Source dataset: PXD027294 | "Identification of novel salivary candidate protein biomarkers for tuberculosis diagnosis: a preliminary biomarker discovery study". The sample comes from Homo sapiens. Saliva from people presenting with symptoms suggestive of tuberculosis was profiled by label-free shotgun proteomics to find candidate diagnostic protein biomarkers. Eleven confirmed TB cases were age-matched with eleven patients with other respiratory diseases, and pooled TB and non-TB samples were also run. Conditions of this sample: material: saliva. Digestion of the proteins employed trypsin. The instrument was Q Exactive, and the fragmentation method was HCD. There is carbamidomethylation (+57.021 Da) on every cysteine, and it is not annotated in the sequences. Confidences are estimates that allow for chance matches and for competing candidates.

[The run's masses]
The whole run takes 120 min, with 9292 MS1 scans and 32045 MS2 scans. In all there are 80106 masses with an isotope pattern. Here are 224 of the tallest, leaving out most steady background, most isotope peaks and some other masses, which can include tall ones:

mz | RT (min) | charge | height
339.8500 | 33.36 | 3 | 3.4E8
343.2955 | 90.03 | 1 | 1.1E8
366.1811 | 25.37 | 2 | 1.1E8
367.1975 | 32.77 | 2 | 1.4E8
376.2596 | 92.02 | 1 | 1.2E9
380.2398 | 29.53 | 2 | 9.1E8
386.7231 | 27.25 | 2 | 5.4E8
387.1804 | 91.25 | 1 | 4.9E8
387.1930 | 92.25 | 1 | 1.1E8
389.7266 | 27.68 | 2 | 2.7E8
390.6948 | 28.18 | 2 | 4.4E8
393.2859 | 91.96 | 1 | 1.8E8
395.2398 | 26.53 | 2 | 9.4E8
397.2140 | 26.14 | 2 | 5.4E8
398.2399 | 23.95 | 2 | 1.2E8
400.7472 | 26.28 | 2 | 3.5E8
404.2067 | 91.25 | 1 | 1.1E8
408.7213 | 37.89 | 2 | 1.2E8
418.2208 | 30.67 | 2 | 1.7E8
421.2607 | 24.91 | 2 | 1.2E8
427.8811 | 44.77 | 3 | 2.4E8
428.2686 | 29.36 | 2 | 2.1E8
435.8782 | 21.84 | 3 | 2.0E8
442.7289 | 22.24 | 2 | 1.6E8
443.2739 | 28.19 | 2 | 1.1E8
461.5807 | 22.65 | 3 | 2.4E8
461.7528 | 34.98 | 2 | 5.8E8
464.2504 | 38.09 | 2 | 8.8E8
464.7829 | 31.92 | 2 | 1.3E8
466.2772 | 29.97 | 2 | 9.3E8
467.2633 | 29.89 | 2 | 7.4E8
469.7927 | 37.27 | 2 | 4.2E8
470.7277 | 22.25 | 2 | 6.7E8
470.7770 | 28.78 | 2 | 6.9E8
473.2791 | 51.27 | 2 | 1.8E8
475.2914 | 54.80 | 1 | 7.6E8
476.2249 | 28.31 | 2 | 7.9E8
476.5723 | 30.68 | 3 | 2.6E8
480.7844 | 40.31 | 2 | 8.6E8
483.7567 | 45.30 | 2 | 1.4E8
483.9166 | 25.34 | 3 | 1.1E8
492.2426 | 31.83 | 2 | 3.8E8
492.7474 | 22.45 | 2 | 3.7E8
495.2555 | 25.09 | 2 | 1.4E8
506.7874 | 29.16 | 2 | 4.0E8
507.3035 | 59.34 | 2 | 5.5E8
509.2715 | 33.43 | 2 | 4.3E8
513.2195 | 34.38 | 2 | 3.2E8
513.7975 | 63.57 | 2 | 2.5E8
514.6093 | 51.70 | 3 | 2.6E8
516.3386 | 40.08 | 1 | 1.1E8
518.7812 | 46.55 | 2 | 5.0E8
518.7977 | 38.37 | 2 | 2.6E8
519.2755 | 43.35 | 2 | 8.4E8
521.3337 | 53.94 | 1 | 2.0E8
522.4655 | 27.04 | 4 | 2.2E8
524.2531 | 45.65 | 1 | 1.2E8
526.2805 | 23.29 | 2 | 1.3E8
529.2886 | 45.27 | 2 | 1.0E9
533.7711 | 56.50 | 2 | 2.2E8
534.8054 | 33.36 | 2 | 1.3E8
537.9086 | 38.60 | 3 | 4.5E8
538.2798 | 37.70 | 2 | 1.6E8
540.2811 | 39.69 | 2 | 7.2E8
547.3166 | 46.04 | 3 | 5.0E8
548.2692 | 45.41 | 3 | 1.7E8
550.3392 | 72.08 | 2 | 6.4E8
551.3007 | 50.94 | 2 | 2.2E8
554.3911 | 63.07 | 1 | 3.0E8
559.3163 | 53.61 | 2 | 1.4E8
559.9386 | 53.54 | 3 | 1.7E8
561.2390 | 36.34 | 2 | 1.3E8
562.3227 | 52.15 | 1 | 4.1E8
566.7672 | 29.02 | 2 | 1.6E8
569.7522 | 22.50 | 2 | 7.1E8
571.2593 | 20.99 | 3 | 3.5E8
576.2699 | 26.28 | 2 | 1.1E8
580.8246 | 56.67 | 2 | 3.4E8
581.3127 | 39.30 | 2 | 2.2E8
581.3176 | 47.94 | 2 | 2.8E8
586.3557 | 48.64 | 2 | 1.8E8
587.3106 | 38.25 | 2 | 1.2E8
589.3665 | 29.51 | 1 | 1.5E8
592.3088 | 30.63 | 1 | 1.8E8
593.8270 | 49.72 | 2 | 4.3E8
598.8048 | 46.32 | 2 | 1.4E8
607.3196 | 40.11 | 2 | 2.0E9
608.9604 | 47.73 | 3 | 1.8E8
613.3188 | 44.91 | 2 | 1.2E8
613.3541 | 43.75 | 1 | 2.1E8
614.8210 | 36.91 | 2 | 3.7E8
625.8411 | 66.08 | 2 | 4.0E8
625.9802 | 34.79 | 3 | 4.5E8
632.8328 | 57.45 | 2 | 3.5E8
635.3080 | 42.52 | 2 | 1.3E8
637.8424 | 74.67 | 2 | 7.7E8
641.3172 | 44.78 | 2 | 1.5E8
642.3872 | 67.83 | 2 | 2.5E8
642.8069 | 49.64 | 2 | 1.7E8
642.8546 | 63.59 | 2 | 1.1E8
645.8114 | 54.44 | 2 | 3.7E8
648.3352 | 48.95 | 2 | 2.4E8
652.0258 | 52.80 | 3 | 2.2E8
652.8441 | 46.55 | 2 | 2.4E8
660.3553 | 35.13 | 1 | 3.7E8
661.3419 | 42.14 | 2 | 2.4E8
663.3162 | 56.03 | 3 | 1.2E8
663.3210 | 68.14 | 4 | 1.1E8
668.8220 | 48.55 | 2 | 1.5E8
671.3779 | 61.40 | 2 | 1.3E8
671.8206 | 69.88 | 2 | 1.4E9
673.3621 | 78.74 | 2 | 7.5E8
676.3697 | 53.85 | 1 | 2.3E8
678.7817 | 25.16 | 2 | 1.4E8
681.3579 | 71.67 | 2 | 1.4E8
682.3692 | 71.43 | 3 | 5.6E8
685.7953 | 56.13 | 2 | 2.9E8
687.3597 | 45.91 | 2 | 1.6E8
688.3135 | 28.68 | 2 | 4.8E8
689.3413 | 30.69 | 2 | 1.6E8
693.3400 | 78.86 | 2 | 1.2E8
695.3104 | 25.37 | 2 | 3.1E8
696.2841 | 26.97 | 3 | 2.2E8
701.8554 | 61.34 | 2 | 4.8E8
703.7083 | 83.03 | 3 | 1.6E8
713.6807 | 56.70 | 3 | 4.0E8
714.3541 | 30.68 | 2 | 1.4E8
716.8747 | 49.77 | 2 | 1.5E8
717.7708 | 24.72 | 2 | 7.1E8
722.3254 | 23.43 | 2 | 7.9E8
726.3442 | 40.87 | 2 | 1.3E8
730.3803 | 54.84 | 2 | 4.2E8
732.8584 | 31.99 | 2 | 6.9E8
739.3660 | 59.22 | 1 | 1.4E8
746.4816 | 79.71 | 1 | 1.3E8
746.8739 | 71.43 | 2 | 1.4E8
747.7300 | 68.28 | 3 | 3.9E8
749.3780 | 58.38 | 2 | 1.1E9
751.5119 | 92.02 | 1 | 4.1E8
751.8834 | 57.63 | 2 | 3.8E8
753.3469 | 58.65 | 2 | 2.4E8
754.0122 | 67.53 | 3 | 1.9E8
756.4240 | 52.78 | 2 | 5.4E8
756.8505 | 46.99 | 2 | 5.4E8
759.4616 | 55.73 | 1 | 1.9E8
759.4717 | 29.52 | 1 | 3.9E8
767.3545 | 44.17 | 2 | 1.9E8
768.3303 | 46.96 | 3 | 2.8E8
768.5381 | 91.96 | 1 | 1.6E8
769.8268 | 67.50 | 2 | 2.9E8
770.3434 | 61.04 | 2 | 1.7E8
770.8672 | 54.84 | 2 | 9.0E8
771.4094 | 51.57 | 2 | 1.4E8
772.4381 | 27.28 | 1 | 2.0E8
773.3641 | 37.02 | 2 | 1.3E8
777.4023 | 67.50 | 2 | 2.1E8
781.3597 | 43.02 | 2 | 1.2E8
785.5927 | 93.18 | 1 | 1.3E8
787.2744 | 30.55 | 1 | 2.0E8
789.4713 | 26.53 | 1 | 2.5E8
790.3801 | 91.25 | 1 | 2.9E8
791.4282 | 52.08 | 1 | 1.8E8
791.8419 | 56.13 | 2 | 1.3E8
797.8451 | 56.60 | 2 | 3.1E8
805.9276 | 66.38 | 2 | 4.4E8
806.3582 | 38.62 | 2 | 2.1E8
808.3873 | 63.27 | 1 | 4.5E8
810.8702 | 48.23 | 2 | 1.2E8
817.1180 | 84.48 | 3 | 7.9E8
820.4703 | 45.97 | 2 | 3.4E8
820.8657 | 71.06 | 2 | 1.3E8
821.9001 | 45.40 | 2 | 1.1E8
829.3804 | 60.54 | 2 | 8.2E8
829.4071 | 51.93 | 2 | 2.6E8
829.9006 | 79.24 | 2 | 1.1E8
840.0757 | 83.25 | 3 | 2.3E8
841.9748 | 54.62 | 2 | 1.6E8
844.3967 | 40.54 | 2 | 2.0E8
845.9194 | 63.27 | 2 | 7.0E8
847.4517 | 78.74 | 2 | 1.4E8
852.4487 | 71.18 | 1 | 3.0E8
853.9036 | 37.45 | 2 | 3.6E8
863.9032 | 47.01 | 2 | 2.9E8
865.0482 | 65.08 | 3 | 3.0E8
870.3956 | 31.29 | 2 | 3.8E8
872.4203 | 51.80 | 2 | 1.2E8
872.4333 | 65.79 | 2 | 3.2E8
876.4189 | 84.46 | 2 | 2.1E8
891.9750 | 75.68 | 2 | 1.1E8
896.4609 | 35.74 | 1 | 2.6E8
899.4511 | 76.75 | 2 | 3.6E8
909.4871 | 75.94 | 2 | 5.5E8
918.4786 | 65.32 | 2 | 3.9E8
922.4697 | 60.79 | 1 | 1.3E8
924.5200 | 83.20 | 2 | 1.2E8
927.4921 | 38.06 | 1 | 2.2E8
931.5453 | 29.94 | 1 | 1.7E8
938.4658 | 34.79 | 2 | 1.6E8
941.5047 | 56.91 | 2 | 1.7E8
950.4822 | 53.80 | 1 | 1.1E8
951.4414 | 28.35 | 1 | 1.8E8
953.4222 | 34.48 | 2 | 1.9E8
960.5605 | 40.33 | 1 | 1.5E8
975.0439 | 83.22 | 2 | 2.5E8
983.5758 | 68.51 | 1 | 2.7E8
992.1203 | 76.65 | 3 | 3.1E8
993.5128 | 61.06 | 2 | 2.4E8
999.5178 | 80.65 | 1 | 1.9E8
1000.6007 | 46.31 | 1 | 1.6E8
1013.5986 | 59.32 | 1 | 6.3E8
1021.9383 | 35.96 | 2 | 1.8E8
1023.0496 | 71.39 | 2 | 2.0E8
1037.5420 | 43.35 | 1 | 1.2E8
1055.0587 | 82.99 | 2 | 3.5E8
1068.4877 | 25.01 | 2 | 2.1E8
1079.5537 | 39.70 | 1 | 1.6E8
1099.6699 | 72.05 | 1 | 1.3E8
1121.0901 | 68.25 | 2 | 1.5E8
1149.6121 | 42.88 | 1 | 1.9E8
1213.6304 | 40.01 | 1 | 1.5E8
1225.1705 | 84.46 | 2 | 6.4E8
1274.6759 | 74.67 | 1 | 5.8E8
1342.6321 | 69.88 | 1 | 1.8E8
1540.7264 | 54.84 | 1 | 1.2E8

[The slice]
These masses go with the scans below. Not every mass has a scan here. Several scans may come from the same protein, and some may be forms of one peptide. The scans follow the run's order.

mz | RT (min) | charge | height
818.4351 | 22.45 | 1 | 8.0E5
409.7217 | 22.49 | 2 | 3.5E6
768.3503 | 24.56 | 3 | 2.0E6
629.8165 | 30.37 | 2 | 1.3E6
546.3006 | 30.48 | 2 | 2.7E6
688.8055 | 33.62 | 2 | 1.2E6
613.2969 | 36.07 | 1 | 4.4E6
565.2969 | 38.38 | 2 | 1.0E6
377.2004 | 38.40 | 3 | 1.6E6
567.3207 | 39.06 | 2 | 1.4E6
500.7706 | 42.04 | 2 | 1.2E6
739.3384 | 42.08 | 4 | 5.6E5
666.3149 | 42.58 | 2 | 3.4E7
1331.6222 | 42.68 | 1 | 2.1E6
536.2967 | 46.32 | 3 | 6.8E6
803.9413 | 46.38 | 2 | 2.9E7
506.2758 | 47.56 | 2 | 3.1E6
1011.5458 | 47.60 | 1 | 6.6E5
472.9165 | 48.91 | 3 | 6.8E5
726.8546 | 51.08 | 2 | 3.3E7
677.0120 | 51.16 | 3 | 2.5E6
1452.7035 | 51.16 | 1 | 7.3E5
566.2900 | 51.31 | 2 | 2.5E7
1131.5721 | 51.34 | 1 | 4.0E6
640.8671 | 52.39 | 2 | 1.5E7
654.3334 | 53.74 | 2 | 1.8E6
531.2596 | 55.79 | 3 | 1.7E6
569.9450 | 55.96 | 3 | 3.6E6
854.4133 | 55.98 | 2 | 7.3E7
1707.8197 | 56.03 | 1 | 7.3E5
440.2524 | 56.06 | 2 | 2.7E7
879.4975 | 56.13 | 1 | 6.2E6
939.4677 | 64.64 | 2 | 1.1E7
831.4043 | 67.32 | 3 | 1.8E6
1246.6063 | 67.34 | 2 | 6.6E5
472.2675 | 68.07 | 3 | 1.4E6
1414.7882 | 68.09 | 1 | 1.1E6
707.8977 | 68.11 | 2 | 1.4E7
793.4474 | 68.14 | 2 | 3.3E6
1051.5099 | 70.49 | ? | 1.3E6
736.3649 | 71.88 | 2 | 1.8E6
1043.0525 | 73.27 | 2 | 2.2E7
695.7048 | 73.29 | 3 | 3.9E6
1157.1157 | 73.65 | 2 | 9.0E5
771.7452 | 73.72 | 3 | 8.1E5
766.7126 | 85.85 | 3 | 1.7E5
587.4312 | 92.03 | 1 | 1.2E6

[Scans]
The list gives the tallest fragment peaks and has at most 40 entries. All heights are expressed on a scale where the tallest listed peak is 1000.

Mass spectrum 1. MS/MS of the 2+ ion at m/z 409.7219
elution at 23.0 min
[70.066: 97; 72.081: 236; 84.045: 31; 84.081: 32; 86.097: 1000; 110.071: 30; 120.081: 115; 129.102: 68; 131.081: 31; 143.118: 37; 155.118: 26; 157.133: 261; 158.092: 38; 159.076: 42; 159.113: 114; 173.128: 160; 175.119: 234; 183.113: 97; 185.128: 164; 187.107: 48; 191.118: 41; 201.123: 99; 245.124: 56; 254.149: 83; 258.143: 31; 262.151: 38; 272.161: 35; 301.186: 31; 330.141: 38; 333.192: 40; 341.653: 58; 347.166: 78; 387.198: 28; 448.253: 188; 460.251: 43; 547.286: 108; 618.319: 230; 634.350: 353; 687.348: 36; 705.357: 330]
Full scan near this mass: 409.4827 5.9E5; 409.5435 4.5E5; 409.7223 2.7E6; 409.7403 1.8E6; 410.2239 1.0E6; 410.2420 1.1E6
Assignment: LSASLGDR (confidence 0.99)
Peak labels: 86.10 (imm. L/I), 131.08 (int(SA-28)), 158.09 (y_1-17), 159.08 (int(SA)), 173.13 (a_2), 175.12 (y_1), 183.11 (b_2-18), 201.12 (b_2), 254.15 (b_3-18), 258.14 (int(SLG)), 272.16 (b_3), 330.14 (y_3-17), 347.17 (y_3), 460.25 (y_4), 547.29 (y_5), 618.32 (y_6), 687.35 (y_7-18), 705.36 (y_7)

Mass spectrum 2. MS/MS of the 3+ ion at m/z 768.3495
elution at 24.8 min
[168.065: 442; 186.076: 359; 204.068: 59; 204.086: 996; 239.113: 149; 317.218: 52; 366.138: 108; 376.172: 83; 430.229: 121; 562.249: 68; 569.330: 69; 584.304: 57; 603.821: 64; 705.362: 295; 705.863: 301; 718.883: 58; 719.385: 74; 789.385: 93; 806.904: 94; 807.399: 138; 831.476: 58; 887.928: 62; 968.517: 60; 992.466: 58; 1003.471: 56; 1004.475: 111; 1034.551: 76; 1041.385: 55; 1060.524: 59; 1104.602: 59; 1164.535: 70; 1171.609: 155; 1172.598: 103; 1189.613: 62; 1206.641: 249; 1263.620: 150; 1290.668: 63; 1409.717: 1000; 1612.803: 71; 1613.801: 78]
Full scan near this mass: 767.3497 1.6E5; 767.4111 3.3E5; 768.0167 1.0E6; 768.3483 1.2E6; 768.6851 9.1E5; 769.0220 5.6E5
Assignment: THHWN[Glycan:HexNAc3Hex3]ITAVK via the M+1 peak (confidence 0.90)
From: Alpha-2-macroglobulin-like protein 1 (A2ML1, A8K2U0)
Peak labels: 168.07 (ox HexNAc-2H2O), 186.08 (ox HexNAc-H2O), 204.09 (ox HexNAc), 239.11 (b_2), 317.22 (y_3), 366.14 (ox HexHexNAc), 376.17 (b_3), 562.25 (b_4), 603.82 (Y0^2), 705.36 (Y1^2), 705.86 (Y1^2+i), 789.39 (b_6), 806.90 (Y2^2), 807.40 (Y2^2+i), 831.48 (y_7), 887.93 (Y3^2), 968.52 (y_8), 1060.52 (b_9), 1206.64 (Y0), 1409.72 (Y1), 1612.80 (Y2), 1613.80 (Y2+i)

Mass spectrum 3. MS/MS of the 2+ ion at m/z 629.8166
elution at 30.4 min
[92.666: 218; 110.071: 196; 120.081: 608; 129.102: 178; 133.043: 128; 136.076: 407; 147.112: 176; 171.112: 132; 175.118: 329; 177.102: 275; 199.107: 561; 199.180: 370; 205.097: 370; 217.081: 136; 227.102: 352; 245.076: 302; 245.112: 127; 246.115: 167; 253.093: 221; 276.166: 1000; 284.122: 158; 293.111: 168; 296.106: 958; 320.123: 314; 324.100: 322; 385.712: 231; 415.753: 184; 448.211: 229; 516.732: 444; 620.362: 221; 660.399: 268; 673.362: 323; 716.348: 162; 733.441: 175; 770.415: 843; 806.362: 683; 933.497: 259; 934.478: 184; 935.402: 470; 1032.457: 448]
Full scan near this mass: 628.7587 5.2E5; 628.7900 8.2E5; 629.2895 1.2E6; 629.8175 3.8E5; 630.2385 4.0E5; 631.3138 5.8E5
Assignment: LLPEGSVDGDTR (confidence 0.99)
From: Plasminogen activator inhibitor 2 (SERPINB2, P05120)
Peak labels: 175.12 (y_1), 199.18 (a_2), 276.17 (y_2), 284.12 (int(PEG)), 448.21 (y_4), 516.73 (y_10^2), 806.36 (y_8), 935.40 (y_9), 1032.46 (y_10)

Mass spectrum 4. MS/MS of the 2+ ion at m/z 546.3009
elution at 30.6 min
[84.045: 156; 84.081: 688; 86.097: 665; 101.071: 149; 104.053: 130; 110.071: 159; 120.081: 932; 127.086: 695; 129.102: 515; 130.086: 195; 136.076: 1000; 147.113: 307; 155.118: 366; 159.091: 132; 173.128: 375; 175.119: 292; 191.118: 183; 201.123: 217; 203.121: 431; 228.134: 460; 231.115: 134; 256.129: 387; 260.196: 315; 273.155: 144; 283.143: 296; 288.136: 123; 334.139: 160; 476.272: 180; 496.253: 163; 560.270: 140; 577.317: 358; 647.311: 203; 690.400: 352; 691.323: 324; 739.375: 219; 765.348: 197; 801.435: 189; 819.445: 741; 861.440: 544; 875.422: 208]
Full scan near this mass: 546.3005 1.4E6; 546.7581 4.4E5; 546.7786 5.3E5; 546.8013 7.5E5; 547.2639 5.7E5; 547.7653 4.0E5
Assignment: TK[Carbamyl]ELTSELK (confidence 0.90)
From: Neutrophil gelatinase-associated lipocalin (LCN2, P80188)
Peak labels: 84.05 (imm. E-18), 84.08 (imm. K-17), 86.10 (imm. L/I), 129.10 (y_1-18), 130.09 (y_1-17), 147.11 (y_1), 256.13 (b_2-17), 260.20 (y_2), 273.16 (b_2), 476.27 (y_4), 577.32 (y_5), 690.40 (y_6), 801.44 (y_7-18), 819.45 (y_7)

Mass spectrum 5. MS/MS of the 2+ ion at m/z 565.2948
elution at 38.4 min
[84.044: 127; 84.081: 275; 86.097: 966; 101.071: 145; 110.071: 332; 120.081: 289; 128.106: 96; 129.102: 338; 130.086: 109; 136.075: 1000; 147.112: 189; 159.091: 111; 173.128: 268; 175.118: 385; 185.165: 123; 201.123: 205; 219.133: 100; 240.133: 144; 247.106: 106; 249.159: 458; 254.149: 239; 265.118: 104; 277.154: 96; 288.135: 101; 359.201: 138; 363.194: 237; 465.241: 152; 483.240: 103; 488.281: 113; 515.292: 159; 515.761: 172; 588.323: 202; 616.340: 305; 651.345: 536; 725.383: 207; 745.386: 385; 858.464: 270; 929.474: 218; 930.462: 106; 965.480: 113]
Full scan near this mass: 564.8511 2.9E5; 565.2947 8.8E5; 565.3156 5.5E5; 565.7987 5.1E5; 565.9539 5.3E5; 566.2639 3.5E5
Assignment: VTGFHNWIR (confidence 0.90)
From: Uridylate-specific endoribonuclease (ENDOU, P21128)
Peak labels: 86.10 (imm. L/I), 110.07 (imm. H), 120.08 (imm. F), 159.09 (imm. W), 173.13 (a_2), 175.12 (y_1), 201.12 (b_2), 240.13 (b_3-18), 363.19 (y_5^2), 465.24 (y_7^2), 515.76 (y_8^2), 588.32 (y_4), 725.38 (y_5), 929.47 (y_7)

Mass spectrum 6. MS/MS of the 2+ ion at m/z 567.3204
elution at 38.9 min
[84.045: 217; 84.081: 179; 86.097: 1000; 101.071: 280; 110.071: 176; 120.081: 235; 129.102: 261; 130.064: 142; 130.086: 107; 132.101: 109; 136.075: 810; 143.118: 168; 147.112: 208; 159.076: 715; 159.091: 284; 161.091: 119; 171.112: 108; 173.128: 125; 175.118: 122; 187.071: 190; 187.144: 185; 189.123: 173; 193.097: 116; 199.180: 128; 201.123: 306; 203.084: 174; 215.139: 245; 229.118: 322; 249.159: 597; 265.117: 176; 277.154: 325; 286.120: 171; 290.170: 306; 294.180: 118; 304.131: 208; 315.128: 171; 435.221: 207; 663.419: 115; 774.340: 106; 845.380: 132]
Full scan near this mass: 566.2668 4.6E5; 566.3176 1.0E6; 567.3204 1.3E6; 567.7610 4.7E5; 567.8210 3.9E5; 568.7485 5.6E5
Assignment: no peptide assigned

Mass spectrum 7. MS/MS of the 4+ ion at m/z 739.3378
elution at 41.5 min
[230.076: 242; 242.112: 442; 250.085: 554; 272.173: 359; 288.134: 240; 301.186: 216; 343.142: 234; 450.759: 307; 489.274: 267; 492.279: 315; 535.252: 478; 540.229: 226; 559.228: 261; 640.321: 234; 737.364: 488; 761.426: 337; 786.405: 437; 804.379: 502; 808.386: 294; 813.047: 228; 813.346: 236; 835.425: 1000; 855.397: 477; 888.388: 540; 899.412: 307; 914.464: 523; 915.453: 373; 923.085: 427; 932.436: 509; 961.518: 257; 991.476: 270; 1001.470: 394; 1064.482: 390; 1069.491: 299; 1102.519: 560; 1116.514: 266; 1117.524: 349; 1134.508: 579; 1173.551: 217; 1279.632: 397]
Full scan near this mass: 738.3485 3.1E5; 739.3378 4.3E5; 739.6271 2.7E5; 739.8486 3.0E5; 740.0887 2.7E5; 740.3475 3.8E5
Assignment: STAMGAGGGHPEAFESSTPLHQAEDSQVR (confidence 0.90)
From: Alpha-2-macroglobulin-like protein 1 (A2ML1, A8K2U0)
Peak labels: 242.11 (b_3-18), 489.27 (y_4), 535.25 (y_9^2), 640.32 (y_11^2), 804.38 (y_7), 855.40 (y_25^3), 932.44 (y_8), 1064.48 (y_19^2), 1069.49 (y_9), 1279.63 (y_11)

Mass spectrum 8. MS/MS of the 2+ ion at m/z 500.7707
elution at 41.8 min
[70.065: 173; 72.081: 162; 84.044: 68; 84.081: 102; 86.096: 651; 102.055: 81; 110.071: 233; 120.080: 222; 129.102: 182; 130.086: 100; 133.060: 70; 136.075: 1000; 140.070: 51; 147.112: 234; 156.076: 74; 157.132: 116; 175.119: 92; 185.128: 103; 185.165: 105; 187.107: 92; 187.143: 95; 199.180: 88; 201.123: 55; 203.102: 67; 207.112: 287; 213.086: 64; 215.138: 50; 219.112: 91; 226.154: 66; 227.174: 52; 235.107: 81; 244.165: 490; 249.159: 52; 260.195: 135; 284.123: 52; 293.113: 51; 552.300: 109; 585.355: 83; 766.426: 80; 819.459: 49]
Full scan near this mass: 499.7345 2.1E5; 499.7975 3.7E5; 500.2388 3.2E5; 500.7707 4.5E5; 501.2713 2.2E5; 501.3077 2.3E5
Assignment: YATIYELK (confidence 0.95)
From: Neutrophil gelatinase-associated lipocalin (LCN2, P80188)
Peak labels: 84.04 (imm. E-18), 84.08 (imm. K-17), 86.10 (imm. L/I), 102.06 (imm. E), 129.10 (y_1-18), 130.09 (y_1-17), 136.08 (imm. Y), 147.11 (y_1), 187.14 (int(TI-28)), 207.11 (a_2), 215.14 (int(TI)), 235.11 (b_2), 260.20 (y_2), 293.11 (int(YE)), 552.30 (y_4), 766.43 (y_6), 819.46 (y_7-18)

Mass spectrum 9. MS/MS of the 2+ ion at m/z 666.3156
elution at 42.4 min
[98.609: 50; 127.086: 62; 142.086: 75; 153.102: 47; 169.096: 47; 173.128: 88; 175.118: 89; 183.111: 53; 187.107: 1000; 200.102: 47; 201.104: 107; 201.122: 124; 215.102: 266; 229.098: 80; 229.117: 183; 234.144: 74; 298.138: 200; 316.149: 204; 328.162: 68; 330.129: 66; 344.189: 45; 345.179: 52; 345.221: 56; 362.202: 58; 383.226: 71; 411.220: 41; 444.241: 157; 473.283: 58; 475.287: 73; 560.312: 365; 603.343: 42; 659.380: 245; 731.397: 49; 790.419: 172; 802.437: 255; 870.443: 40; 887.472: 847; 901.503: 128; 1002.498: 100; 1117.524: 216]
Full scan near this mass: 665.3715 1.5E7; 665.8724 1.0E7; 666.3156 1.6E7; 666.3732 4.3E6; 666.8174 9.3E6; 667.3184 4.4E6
Assignment: DVDDPMVSQGLR (confidence 0.99)
From: Alpha-2-macroglobulin-like protein 1 (A2ML1, A8K2U0)
Peak labels: 175.12 (y_1), 187.11 (a_2), 201.10 (int(PM-28)), 215.10 (b_2), 229.10 (int(PM)), 330.13 (b_3), 345.22 (y_3), 444.24 (y_8^2), 473.28 (y_4), 560.31 (y_5), 659.38 (y_6), 790.42 (y_7), 870.44 (y_8-17), 887.47 (y_8), 1002.50 (y_9), 1117.52 (y_10)
Likely interfering peptide: LDSLVAQQLQSK [z=2] - 229.12 (b_2), 234.14 (y_2), 316.15 (b_3), 362.20 (y_3), 475.29 (y_4), 603.34 (y_5), 731.40 (y_6), 802.44 (y_7), 901.50 (y_8)

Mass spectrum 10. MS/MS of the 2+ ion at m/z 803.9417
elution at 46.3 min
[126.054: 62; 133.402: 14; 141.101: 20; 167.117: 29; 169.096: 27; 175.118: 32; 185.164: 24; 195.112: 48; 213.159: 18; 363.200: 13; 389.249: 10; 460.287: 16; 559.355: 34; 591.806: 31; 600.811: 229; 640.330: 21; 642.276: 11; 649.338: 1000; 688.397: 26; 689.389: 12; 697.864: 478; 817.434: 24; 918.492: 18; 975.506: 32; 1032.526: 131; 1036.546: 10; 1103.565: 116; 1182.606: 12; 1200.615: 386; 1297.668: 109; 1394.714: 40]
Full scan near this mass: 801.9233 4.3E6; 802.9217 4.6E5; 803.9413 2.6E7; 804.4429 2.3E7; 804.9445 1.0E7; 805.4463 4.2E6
Assignment: LVPPPAGGTEEVATIR (confidence 0.99)
From: Alpha-2-macroglobulin-like protein 1 (A2ML1, A8K2U0)
Peak labels: 141.10 (int(PA-28)), 167.12 (int(PP-28)), 169.10 (int(PA)), 175.12 (y_1), 185.16 (a_2), 195.11 (int(PP)), 213.16 (b_2), 363.20 (int(PPPA)), 389.25 (y_3), 460.29 (y_4), 559.36 (y_5), 591.81 (y_12-18^2), 600.81 (y_12^2), 640.33 (y_13-18^2), 649.34 (y_13^2), 688.40 (y_6), 689.39 (b_8), 697.86 (y_14^2), 817.43 (y_7), 918.49 (y_8), 975.51 (y_9), 1032.53 (y_10), 1103.57 (y_11), 1182.61 (y_12-18), 1200.62 (y_12), 1297.67 (y_13), 1394.71 (y_14)

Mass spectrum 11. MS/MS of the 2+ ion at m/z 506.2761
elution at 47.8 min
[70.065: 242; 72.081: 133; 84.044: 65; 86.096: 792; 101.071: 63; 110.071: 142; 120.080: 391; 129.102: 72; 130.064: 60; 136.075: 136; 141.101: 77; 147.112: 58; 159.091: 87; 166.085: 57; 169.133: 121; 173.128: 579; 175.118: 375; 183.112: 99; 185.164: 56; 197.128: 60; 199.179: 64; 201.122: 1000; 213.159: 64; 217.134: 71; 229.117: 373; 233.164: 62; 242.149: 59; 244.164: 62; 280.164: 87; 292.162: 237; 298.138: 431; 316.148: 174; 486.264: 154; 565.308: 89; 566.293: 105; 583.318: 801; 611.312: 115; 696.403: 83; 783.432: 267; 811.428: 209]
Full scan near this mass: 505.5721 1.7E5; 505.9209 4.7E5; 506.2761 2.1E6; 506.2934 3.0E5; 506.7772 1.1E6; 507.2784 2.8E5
Assignment: DLSLPPVDR (confidence 0.90)
From: Puromycin-sensitive aminopeptidase (NPEPPS, P55786)
Peak labels: 70.07 (imm. P), 72.08 (imm. V), 86.10 (imm. L/I), 169.13 (int(PV-28)), 175.12 (y_1), 197.13 (int(PV)), 201.12 (a_2), 229.12 (b_2), 292.16 (y_5^2), 298.14 (b_3-18), 316.15 (b_3), 486.26 (y_4), 565.31 (y_5-18), 566.29 (y_5-17), 583.32 (y_5), 696.40 (y_6), 783.43 (y_7)

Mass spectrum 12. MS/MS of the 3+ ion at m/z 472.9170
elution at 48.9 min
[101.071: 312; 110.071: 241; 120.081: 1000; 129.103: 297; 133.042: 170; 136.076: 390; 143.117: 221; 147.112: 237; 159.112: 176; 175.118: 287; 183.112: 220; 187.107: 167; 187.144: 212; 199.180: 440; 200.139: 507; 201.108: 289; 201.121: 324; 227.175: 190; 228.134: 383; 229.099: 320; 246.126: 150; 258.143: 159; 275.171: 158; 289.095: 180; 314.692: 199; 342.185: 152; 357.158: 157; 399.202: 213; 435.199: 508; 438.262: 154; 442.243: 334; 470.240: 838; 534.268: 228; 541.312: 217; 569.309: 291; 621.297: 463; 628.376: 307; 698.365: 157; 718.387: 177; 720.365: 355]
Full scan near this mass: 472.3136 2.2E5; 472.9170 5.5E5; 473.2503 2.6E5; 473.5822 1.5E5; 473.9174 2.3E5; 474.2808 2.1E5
Assignment: PMLGAVQVSVCQK (confidence 0.99)
From: Alpha-2-macroglobulin-like protein 1 (A2ML1, A8K2U0)
Peak labels: 101.07 (imm. Q), 129.10 (y_1-18), 133.04 (imm. C(cam)), 147.11 (y_1), 201.11 (a_2), 228.13 (int(GAV)), 229.10 (b_2), 258.14 (y_2-17), 275.17 (y_2), 342.19 (b_3), 399.20 (b_4), 435.20 (y_3), 442.24 (a_5), 470.24 (b_5), 534.27 (y_4), 541.31 (a_6), 569.31 (b_6), 621.30 (y_5), 720.37 (y_6)

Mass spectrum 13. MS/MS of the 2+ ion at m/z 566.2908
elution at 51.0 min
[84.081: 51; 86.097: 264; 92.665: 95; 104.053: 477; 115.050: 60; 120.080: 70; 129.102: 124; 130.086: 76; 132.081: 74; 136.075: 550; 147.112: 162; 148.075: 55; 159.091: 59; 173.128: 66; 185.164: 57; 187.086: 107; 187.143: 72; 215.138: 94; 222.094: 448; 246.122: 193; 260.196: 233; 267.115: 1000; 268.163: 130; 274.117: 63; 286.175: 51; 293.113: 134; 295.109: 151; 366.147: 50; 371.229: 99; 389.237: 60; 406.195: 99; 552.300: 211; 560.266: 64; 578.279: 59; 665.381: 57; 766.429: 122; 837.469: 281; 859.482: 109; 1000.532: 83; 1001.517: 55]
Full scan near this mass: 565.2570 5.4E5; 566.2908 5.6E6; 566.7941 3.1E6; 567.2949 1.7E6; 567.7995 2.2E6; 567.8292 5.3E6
Relative to scan 8, this peptide measures about 131.04 Da heavier. Recurring here: that scan's y_1, y_2, y_4 and y_6. Shifted by that mass: that scan's b_2 to 366.15 (b_3 here).
Assignment: MYATIYELK (confidence 0.99)
From: Neutrophil gelatinase-associated lipocalin (LCN2, P80188)
Peak labels: 84.08 (imm. K-17), 86.10 (imm. L/I), 104.05 (imm. M), 129.10 (y_1-18), 130.09 (y_1-17), 136.08 (imm. Y), 147.11 (y_1), 187.14 (int(TI-28)), 215.14 (int(TI)), 260.20 (y_2), 267.12 (a_2), 268.16 (int(ATI-18)), 286.18 (int(ATI)), 293.11 (int(YE)), 295.11 (b_2), 366.15 (b_3), 371.23 (y_3-18), 389.24 (y_3), 406.20 (int(IYE)), 552.30 (y_4), 665.38 (y_5), 766.43 (y_6), 837.47 (y_7), 1000.53 (y_8)

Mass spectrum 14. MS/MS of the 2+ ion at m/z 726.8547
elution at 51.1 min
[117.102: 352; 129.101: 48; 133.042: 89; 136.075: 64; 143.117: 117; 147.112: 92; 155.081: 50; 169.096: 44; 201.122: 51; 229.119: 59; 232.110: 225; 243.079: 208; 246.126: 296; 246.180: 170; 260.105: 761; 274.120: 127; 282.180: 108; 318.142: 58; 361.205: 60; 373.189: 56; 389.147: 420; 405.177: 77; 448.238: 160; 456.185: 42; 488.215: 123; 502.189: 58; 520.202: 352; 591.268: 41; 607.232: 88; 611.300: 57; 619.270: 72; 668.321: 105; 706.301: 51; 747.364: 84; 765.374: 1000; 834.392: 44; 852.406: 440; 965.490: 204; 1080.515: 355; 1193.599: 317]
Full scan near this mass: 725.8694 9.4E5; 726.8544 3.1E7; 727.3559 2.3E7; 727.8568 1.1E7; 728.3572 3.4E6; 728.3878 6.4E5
Assignment: VCLDLSPGYSDVK (confidence 0.99)
From: Alpha-2-macroglobulin-like protein 1 (A2ML1, A8K2U0)
Peak labels: 129.10 (y_1-18), 133.04 (imm. C(cam)), 136.08 (imm. Y), 147.11 (y_1), 155.08 (int(PG)), 201.12 (int(LS)), 229.12 (int(LD)), 232.11 (a_2), 246.13 (int(CL-28)), 246.18 (y_2), 260.11 (b_2), 274.12 (int(CL)), 318.14 (int(PGY)), 361.21 (y_3), 373.19 (b_3), 389.15 (int(CLD)), 405.18 (int(SPGY)), 448.24 (y_4), 488.22 (b_4), 520.20 (int(PGYSD)), 611.30 (y_5), 619.27 (int(PGYSDV)), 668.32 (y_6), 747.36 (y_7-18), 765.37 (y_7), 834.39 (y_8-18), 852.41 (y_8), 965.49 (y_9), 1080.52 (y_10), 1193.60 (y_11)

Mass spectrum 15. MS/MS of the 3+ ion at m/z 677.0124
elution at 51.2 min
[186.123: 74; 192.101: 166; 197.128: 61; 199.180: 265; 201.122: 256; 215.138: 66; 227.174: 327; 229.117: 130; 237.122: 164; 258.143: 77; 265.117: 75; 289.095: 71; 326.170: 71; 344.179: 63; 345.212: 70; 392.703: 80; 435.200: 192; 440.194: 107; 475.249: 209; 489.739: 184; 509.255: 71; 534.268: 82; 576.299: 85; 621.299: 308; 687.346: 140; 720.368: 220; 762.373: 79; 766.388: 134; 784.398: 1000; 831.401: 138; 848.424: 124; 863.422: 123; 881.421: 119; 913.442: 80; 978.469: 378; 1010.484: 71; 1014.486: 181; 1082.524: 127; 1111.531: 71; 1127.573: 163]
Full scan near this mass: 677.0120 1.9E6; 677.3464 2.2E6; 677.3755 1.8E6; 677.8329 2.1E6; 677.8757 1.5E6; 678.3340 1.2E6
Compared with scan 12, this peptide measures about 612.29 Da heavier. Recurring here: that scan's y_3, y_4, y_5 and y_6. Moved by the same mass: that scan's b_5 to 1082.52 (b_10 here).
Assignment: YTYGKPMLGAVQVSVCQK (confidence 0.90)
From: Alpha-2-macroglobulin-like protein 1 (A2ML1, A8K2U0)
Peak labels: 237.12 (a_2), 258.14 (y_2-17), 265.12 (b_2), 435.20 (y_3), 534.27 (y_4), 621.30 (y_5), 720.37 (y_6), 831.40 (y_7-17), 848.42 (y_7), 1082.52 (b_10)

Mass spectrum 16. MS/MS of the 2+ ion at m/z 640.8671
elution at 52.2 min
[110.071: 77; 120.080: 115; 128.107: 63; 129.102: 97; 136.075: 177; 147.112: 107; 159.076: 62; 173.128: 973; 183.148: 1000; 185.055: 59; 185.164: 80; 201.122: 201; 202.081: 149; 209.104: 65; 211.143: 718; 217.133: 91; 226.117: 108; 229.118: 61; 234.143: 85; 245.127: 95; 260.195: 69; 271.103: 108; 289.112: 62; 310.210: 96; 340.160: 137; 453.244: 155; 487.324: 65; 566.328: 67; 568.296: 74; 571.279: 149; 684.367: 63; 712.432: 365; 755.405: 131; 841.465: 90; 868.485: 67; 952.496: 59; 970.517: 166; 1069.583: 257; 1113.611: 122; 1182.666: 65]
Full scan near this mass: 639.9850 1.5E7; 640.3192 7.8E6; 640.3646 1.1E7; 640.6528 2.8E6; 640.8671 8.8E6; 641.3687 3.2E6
Assignment: no confident match

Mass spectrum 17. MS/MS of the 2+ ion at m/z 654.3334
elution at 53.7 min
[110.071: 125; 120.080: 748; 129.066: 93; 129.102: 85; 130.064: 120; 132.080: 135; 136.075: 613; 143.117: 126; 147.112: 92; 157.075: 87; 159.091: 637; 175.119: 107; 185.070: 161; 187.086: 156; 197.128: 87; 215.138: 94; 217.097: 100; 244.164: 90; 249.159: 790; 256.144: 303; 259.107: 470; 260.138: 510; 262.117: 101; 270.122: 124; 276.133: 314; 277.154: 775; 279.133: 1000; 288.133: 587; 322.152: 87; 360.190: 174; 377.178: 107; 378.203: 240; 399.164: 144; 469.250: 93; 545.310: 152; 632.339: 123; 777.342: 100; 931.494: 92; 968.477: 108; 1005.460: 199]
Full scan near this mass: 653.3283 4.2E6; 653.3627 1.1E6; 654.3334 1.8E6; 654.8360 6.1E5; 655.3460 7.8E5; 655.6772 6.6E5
Assignment: GAFTGEISPGMIK (confidence 0.80)
From: Triosephosphate isomerase (TPI1, P60174), if the peptide is right
Peak labels: 120.08 (imm. F), 129.07 (b_2), 129.10 (y_1-18), 147.11 (y_1), 276.13 (b_3), 377.18 (b_4), 545.31 (y_5), 632.34 (y_6), 931.49 (y_9)

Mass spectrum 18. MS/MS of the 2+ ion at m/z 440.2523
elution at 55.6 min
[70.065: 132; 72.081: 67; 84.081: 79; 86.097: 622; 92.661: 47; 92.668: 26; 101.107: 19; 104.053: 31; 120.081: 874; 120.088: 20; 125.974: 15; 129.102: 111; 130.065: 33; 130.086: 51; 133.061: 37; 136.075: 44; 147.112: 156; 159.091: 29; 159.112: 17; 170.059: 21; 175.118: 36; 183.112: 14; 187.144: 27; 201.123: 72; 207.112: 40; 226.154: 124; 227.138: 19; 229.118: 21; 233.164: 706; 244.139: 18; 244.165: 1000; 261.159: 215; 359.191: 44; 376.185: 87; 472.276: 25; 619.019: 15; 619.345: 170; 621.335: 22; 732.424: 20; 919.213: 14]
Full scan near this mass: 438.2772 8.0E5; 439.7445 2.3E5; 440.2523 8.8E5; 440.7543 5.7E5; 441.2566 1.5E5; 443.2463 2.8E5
Assignment: FIFIDPK (confidence 0.99)
From: Alpha-2-macroglobulin-like protein 1 (A2ML1, A8K2U0)
Peak labels: 70.07 (imm. P), 84.08 (imm. K-17), 86.10 (imm. L/I), 101.11 (imm. K), 120.08 (imm. F), 129.10 (y_1-18), 130.09 (y_1-17), 147.11 (y_1), 201.12 (int(ID-28)), 226.15 (y_2-18), 227.14 (y_2-17), 229.12 (int(ID)), 233.16 (a_2), 244.17 (y_2), 261.16 (b_2), 359.19 (y_3), 376.19 (int(FID)), 472.28 (y_4), 619.35 (y_5), 732.42 (y_6)

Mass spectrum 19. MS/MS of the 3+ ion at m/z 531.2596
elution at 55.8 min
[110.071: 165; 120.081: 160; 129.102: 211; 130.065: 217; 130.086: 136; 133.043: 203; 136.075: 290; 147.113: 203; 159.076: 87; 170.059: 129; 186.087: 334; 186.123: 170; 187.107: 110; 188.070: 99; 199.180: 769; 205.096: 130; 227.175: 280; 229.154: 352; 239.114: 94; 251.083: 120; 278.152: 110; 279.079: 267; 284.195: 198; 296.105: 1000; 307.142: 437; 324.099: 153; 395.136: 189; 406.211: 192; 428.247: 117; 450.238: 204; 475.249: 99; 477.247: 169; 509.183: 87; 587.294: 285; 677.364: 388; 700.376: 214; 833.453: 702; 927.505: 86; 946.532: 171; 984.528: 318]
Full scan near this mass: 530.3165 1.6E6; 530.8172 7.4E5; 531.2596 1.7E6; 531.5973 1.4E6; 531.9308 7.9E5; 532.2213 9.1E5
Assignment: CYANVGNLLHTAMK (confidence 0.99)
From: Alpha-2-macroglobulin-like protein 1 (A2ML1, A8K2U0)
Peak labels: 110.07 (imm. H), 129.10 (y_1-18), 130.09 (y_1-17), 133.04 (a_1), 136.08 (imm. Y), 147.11 (y_1), 278.15 (y_2), 296.11 (a_2), 324.10 (b_2), 395.14 (b_3), 450.24 (y_4), 509.18 (b_4), 587.29 (y_5), 700.38 (y_6), 927.51 (y_8), 984.53 (y_9)

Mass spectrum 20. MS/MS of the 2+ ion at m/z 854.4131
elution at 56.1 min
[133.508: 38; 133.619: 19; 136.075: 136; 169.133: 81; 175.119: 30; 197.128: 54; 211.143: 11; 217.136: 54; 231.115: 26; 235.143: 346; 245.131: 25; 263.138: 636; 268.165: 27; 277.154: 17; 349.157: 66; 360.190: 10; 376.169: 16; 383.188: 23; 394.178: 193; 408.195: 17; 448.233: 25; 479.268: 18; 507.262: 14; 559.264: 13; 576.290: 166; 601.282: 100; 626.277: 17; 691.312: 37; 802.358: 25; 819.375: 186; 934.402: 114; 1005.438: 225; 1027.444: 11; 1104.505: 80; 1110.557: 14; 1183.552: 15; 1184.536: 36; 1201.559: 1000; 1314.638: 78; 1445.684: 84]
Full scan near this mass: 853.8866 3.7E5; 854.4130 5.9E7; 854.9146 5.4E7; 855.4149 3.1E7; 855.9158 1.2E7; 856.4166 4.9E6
Assignment: YVMLPVADQDQCIR (confidence 0.99)
From: Haptoglobin (HP, P00738)
Peak labels: 136.08 (imm. Y), 169.13 (int(PV-28)), 175.12 (y_1), 197.13 (int(PV)), 211.14 (int(LP)), 231.12 (int(VM)), 235.14 (a_2), 245.13 (b_2-18), 263.14 (b_2), 268.17 (int(PVA)), 376.17 (b_3-18), 383.19 (int(PVAD)), 394.18 (b_3), 448.23 (y_3), 479.27 (a_4), 507.26 (b_4), 559.26 (y_4-17), 576.29 (y_4), 601.28 (y_10^2), 626.28 (int(PVADQD)), 691.31 (y_5), 819.38 (y_6), 934.40 (y_7), 1005.44 (y_8), 1104.51 (y_9), 1183.55 (y_10-18), 1184.54 (y_10-17), 1201.56 (y_10), 1314.64 (y_11), 1445.68 (y_12)

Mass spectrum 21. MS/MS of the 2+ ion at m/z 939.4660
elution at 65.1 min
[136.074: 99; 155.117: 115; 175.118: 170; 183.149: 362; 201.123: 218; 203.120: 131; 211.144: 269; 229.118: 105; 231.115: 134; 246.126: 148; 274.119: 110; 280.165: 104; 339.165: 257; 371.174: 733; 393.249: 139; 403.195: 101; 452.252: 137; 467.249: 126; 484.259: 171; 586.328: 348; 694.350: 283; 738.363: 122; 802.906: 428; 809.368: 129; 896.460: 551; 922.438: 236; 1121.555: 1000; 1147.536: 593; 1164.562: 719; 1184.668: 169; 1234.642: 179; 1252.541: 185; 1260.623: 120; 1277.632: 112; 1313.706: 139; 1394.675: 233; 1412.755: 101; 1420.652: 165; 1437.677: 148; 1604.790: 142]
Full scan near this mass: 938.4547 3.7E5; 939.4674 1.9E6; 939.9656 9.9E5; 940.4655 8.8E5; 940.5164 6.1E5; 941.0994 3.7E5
Assignment: unassigned

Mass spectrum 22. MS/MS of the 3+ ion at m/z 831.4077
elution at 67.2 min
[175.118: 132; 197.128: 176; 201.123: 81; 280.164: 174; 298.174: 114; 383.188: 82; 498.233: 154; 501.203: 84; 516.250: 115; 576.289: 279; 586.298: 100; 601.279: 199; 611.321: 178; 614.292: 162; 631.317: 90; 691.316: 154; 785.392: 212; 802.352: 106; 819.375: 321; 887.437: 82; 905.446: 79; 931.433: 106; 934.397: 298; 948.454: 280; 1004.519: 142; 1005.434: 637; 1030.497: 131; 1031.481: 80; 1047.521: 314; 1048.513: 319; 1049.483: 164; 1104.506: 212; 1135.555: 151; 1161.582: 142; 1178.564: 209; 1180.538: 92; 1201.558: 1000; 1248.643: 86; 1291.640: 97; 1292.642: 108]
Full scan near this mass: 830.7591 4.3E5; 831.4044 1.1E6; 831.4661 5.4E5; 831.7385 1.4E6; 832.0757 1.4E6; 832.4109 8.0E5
Compared with scan 20, this peptide measures about 784.39 Da heavier. Recurring here: scan 20's y_4, y_5, y_6, y_7, y_8, y_9, y_10 and y_10^2. Moved by the same mass: scan 20's b_2 to 1047.52 (b_8 here), b_3 to 1178.56 (b_9 here), b_4 to 1291.64 (b_10 here).
Assignment: FTDHLK[Carbamyl]YVMLPVADQDQCIR (confidence 0.90)
From: Haptoglobin (HP, P00738)
Peak labels: 175.12 (y_1), 197.13 (int(PV)), 383.19 (int(PVAD)), 501.20 (b_4), 576.29 (y_4), 586.30 (a_5), 601.28 (y_10^2), 614.29 (b_5), 691.32 (y_5), 785.39 (b_6), 802.35 (y_6-17), 819.38 (y_6), 931.43 (b_7-17), 934.40 (y_7), 948.45 (b_7), 1005.43 (y_8), 1030.50 (b_8-17), 1047.52 (b_8), 1104.51 (y_9), 1178.56 (b_9), 1201.56 (y_10), 1291.64 (b_10), 1292.64 (b_10+i)

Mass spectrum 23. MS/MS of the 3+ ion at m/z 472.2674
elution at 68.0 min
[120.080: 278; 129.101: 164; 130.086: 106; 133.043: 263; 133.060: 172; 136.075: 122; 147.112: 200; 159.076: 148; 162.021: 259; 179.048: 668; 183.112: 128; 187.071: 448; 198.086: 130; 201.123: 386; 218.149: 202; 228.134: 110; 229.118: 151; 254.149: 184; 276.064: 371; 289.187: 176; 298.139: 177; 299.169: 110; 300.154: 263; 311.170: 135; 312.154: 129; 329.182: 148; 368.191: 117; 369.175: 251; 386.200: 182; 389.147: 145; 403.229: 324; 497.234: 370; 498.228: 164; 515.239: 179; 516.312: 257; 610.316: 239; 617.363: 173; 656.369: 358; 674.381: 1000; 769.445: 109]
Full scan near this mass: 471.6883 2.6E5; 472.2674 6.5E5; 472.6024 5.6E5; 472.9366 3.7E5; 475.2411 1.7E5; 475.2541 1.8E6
Assignment: QSLGELIGTLNAAK (confidence 0.99)
From: Triosephosphate isomerase (TPI1, P60174)
Peak labels: 129.10 (y_1-18), 130.09 (y_1-17), 147.11 (y_1), 159.08 (int(GT)), 187.07 (int(GE)), 198.09 (b_2-18), 201.12 (y_2-17), 218.15 (y_2), 228.13 (int(LN)), 289.19 (y_3), 299.17 (int(LNA)), 300.15 (int(LGE)), 311.17 (b_3-18), 312.15 (b_3-17), 329.18 (b_3), 368.19 (b_4-18), 369.18 (b_4-17), 386.20 (b_4), 403.23 (y_4), 497.23 (b_5-18), 515.24 (b_5), 516.31 (y_5), 610.32 (b_6-18), 617.36 (y_6), 656.37 (y_7-18), 674.38 (y_7), 769.45 (y_8-18)

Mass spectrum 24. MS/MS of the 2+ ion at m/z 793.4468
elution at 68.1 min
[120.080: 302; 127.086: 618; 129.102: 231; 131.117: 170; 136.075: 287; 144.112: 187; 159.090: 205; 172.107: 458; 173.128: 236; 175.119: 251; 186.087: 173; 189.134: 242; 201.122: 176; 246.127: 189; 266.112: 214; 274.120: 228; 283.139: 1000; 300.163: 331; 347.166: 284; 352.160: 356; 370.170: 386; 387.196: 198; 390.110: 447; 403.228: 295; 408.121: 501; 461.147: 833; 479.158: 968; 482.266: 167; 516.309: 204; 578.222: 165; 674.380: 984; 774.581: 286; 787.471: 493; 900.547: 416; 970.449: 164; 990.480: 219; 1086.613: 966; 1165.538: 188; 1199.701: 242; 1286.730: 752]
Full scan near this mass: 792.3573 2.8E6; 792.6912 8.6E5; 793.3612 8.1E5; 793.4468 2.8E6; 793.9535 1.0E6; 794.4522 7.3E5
Relative to scan 23, the neutral mass is about 171.10 Da heavier. The peaks in common include scan 23's y_4, y_5 and y_7.
Assignment: K[Carbamyl]QSLGELIGTLNAAK (confidence 0.80); [Carbamyl]-KQSLGELIGTLNAAK (confidence 0.05)
From: Triosephosphate isomerase (TPI1, P60174)
Peak labels (first sequence): 129.10 (y_1-18), 144.11 (a_1), 186.09 (int(NA)), 201.12 (y_2-17), 283.14 (b_2-17), 300.16 (b_2), 370.17 (b_3-17), 387.20 (b_3), 403.23 (y_4), 482.27 (b_4-18), 516.31 (y_5), 674.38 (y_7), 787.47 (y_8), 900.55 (y_9), 1086.61 (y_11), 1199.70 (y_12), 1286.73 (y_13)

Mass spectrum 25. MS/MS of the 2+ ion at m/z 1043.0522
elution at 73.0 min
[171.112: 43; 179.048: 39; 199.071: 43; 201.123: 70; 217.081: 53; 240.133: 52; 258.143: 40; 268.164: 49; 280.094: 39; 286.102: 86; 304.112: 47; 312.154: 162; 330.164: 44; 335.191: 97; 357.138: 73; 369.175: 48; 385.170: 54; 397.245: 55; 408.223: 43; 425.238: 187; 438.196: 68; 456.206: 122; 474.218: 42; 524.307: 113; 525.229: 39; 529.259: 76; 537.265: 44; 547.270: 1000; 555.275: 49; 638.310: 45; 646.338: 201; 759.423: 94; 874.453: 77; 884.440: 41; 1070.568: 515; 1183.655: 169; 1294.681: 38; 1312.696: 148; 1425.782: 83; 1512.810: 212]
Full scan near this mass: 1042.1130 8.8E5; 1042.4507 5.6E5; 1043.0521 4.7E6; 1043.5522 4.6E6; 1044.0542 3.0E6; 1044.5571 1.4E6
Assignment: VASESVSLELPVDIVPDSTK (confidence 0.99)
From: Alpha-2-macroglobulin-like protein 1 (A2ML1, A8K2U0)
Peak labels: 171.11 (b_2), 199.07 (int(SE-18)), 201.12 (int(SL)), 217.08 (int(SE)), 240.13 (b_3-18), 258.14 (b_3), 286.10 (int(SES-18)), 304.11 (int(SES)), 312.15 (int(PVD)), 330.16 (int(SLE)), 335.19 (y_3), 369.18 (b_4-18), 425.24 (int(LPVD)), 456.21 (b_5-18), 474.22 (b_5), 524.31 (int(PVDIV)), 529.26 (y_5-18), 547.27 (y_5), 555.28 (b_6-18), 646.34 (y_6), 759.42 (y_7), 874.45 (y_8), 884.44 (b_9-18), 1070.57 (y_10), 1183.66 (y_11), 1294.68 (y_12-18), 1312.70 (y_12), 1425.78 (y_13), 1512.81 (y_14)

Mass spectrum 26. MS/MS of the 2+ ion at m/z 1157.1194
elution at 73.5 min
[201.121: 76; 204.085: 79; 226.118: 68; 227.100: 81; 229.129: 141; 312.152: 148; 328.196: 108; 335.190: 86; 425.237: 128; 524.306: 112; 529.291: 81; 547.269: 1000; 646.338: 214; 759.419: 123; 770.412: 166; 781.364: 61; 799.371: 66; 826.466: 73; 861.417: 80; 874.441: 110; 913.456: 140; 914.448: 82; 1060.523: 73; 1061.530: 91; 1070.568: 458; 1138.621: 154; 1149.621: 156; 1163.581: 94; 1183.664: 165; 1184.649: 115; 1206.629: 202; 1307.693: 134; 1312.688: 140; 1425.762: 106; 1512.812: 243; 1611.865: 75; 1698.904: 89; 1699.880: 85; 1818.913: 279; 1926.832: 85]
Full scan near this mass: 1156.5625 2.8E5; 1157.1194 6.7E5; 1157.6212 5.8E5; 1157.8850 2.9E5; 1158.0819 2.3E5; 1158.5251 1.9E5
Compared with scan 25, the neutral mass is about 228.13 Da heavier. The peaks in common include that scan's y_6, y_7, y_8, y_10, y_11, y_12, y_13 and y_14.
Assignment: GK[Carbamyl]VASESVSLELPVDIVPDSTK (confidence 0.90)
From: Alpha-2-macroglobulin-like protein 1 (A2ML1, A8K2U0)
Peak labels: 201.12 (int(SL)), 229.13 (b_2), 312.15 (int(PVD)), 328.20 (b_3), 335.19 (y_3), 425.24 (int(LPVD)), 524.31 (int(PVDIV)), 547.27 (y_5), 646.34 (y_6), 759.42 (y_7), 874.44 (y_8), 1070.57 (y_10), 1183.66 (y_11), 1312.69 (y_12), 1425.76 (y_13), 1512.81 (y_14), 1611.87 (y_15), 1698.90 (y_16)

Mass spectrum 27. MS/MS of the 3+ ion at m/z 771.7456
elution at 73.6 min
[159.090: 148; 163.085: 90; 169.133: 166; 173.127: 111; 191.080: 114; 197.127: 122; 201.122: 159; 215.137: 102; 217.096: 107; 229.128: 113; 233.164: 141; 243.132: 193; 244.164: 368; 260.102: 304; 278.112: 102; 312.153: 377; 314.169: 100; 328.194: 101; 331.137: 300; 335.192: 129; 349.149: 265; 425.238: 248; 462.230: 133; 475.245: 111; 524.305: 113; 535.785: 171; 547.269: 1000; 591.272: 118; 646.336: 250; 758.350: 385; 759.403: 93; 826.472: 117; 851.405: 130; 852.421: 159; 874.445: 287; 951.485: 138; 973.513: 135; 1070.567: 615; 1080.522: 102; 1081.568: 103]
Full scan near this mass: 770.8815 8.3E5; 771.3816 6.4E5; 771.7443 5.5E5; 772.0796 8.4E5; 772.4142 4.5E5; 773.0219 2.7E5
Assignment: GK[Carbamyl]VASESVSLELPVDIVPDSTK (confidence 0.40)
From: Alpha-2-macroglobulin-like protein 1 (A2ML1, A8K2U0), if the peptide is right
Peak labels: 217.10 (y_4-17^2), 229.13 (b_2), 312.15 (int(PVD)), 328.19 (b_3), 335.19 (y_3), 425.24 (int(LPVD)), 524.31 (int(PVDIV)), 535.79 (y_10^2), 547.27 (y_5), 646.34 (y_6), 874.45 (y_8), 973.51 (y_9), 1070.57 (y_10)

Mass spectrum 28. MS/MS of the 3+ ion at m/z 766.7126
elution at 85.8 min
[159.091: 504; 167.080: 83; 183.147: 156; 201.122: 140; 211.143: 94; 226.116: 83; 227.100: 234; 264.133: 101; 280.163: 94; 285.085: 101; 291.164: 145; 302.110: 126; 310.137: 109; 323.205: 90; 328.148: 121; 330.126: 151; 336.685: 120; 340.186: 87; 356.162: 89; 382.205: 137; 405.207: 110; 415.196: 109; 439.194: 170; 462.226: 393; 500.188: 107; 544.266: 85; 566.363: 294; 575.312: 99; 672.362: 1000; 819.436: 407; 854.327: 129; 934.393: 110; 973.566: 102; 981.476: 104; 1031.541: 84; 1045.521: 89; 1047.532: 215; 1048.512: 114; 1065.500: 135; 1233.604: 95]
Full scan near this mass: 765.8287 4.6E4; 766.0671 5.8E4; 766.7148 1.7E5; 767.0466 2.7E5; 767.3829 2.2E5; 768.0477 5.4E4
Assignment: QYFPETWLWDLFPIGNSGK (confidence 0.99)
From: Alpha-2-macroglobulin-like protein 1 (A2ML1, A8K2U0)
Peak labels: 159.09 (imm. W), 183.15 (int(PI-28)), 211.14 (int(PI)), 227.10 (int(PE)), 264.13 (a_2), 291.16 (y_3), 302.11 (int(WD)), 310.14 (int(PET-18)), 328.15 (int(PET)), 336.69 (y_7^2), 382.21 (int(PIGN)), 405.21 (y_4), 415.20 (int(LWD)), 439.19 (b_3), 462.23 (y_5), 575.31 (y_6), 672.36 (y_7), 819.44 (y_8), 934.39 (b_7-18), 1047.53 (y_10), 1065.50 (b_8), 1233.60 (y_11)

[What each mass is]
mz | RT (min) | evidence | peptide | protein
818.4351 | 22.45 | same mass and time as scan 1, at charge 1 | LSASLGDR | -
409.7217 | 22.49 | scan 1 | LSASLGDR | -
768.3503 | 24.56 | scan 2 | THHWN[Glycan:HexNAc3Hex3]ITAVK via the M+1 peak | A2ML1
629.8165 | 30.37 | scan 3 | LLPEGSVDGDTR | SERPINB2
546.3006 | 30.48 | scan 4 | TK[Carbamyl]ELTSELK | LCN2
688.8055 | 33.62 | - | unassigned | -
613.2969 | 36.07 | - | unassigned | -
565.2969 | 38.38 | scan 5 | VTGFHNWIR | ENDOU
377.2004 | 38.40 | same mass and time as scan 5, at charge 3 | VTGFHNWIR | ENDOU
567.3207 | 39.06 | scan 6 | unassigned | -
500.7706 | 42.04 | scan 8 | YATIYELK | LCN2
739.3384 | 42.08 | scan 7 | STAMGAGGGHPEAFESSTPLHQAEDSQVR | A2ML1
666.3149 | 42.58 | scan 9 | DVDDPMVSQGLR | A2ML1
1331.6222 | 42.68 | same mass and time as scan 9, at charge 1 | DVDDPMVSQGLR | A2ML1
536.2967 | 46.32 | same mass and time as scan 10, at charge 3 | LVPPPAGGTEEVATIR | A2ML1
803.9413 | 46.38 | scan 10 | LVPPPAGGTEEVATIR | A2ML1
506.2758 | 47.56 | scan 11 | DLSLPPVDR | NPEPPS
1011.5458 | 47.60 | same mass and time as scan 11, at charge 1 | DLSLPPVDR | NPEPPS
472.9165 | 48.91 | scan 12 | PMLGAVQVSVCQK | A2ML1
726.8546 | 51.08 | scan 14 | VCLDLSPGYSDVK | A2ML1
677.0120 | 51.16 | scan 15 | YTYGKPMLGAVQVSVCQK | A2ML1
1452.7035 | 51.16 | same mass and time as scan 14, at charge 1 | VCLDLSPGYSDVK | A2ML1
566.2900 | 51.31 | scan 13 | MYATIYELK | LCN2
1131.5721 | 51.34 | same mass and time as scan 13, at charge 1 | MYATIYELK | LCN2
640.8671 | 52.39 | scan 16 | unassigned | -
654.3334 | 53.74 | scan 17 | GAFTGEISPGMIK (uncertain) | TPI1, if the peptide is right
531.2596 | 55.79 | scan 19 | CYANVGNLLHTAMK | A2ML1
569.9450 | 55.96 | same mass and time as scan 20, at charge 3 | YVMLPVADQDQCIR | HP
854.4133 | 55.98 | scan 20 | YVMLPVADQDQCIR | HP
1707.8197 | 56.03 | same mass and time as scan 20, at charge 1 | YVMLPVADQDQCIR | HP
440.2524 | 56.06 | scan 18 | FIFIDPK | A2ML1
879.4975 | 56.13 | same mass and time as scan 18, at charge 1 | FIFIDPK | A2ML1
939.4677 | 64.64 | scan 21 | unassigned | -
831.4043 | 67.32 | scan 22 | FTDHLK[Carbamyl]YVMLPVADQDQCIR | HP
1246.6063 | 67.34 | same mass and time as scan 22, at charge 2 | FTDHLK[Carbamyl]YVMLPVADQDQCIR | HP
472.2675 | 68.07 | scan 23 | QSLGELIGTLNAAK | TPI1
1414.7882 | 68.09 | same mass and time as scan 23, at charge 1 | QSLGELIGTLNAAK | TPI1
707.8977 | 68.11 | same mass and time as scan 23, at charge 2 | QSLGELIGTLNAAK | TPI1
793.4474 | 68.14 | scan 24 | K[Carbamyl]QSLGELIGTLNAAK (site uncertain) | TPI1
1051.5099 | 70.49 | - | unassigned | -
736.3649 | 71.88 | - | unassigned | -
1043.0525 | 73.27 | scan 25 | VASESVSLELPVDIVPDSTK | A2ML1
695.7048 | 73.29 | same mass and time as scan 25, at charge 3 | VASESVSLELPVDIVPDSTK | A2ML1
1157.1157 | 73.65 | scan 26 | GK[Carbamyl]VASESVSLELPVDIVPDSTK | A2ML1
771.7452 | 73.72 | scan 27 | GK[Carbamyl]VASESVSLELPVDIVPDSTK (only a guess) | A2ML1, if the peptide is right
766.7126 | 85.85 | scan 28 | QYFPETWLWDLFPIGNSGK | A2ML1
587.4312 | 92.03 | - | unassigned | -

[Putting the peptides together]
- Scans 2, 7, 9, 10, 12, 14, 15, 18, 19, 25, 26 and 28: 12 peptides of Alpha-2-macroglobulin-like protein 1 (A2ML1, A8K2U0). These scans cover residues 39-51, 82-97, 244-261, 702-749, 853-862, 922-943, 1051-1057, 1075-1088 and 1111-1122 of its 1454 residues. Scan 27 may belong here too.
- Scans 4, 8 and 13: 3 peptides of Neutrophil gelatinase-associated lipocalin (LCN2, P80188). These scans cover residues 71-79 and 161-169 of its 198 residues.
- Scans 20 and 22: 2 peptides of Haptoglobin (HP, P00738). These scans cover residues 292-311 of its 406 residues.
- Scans 23 and 24: 2 peptides of Triosephosphate isomerase (TPI1, P60174). These scans cover residues 19-33 of its 249 residues. Scan 17 may belong here too.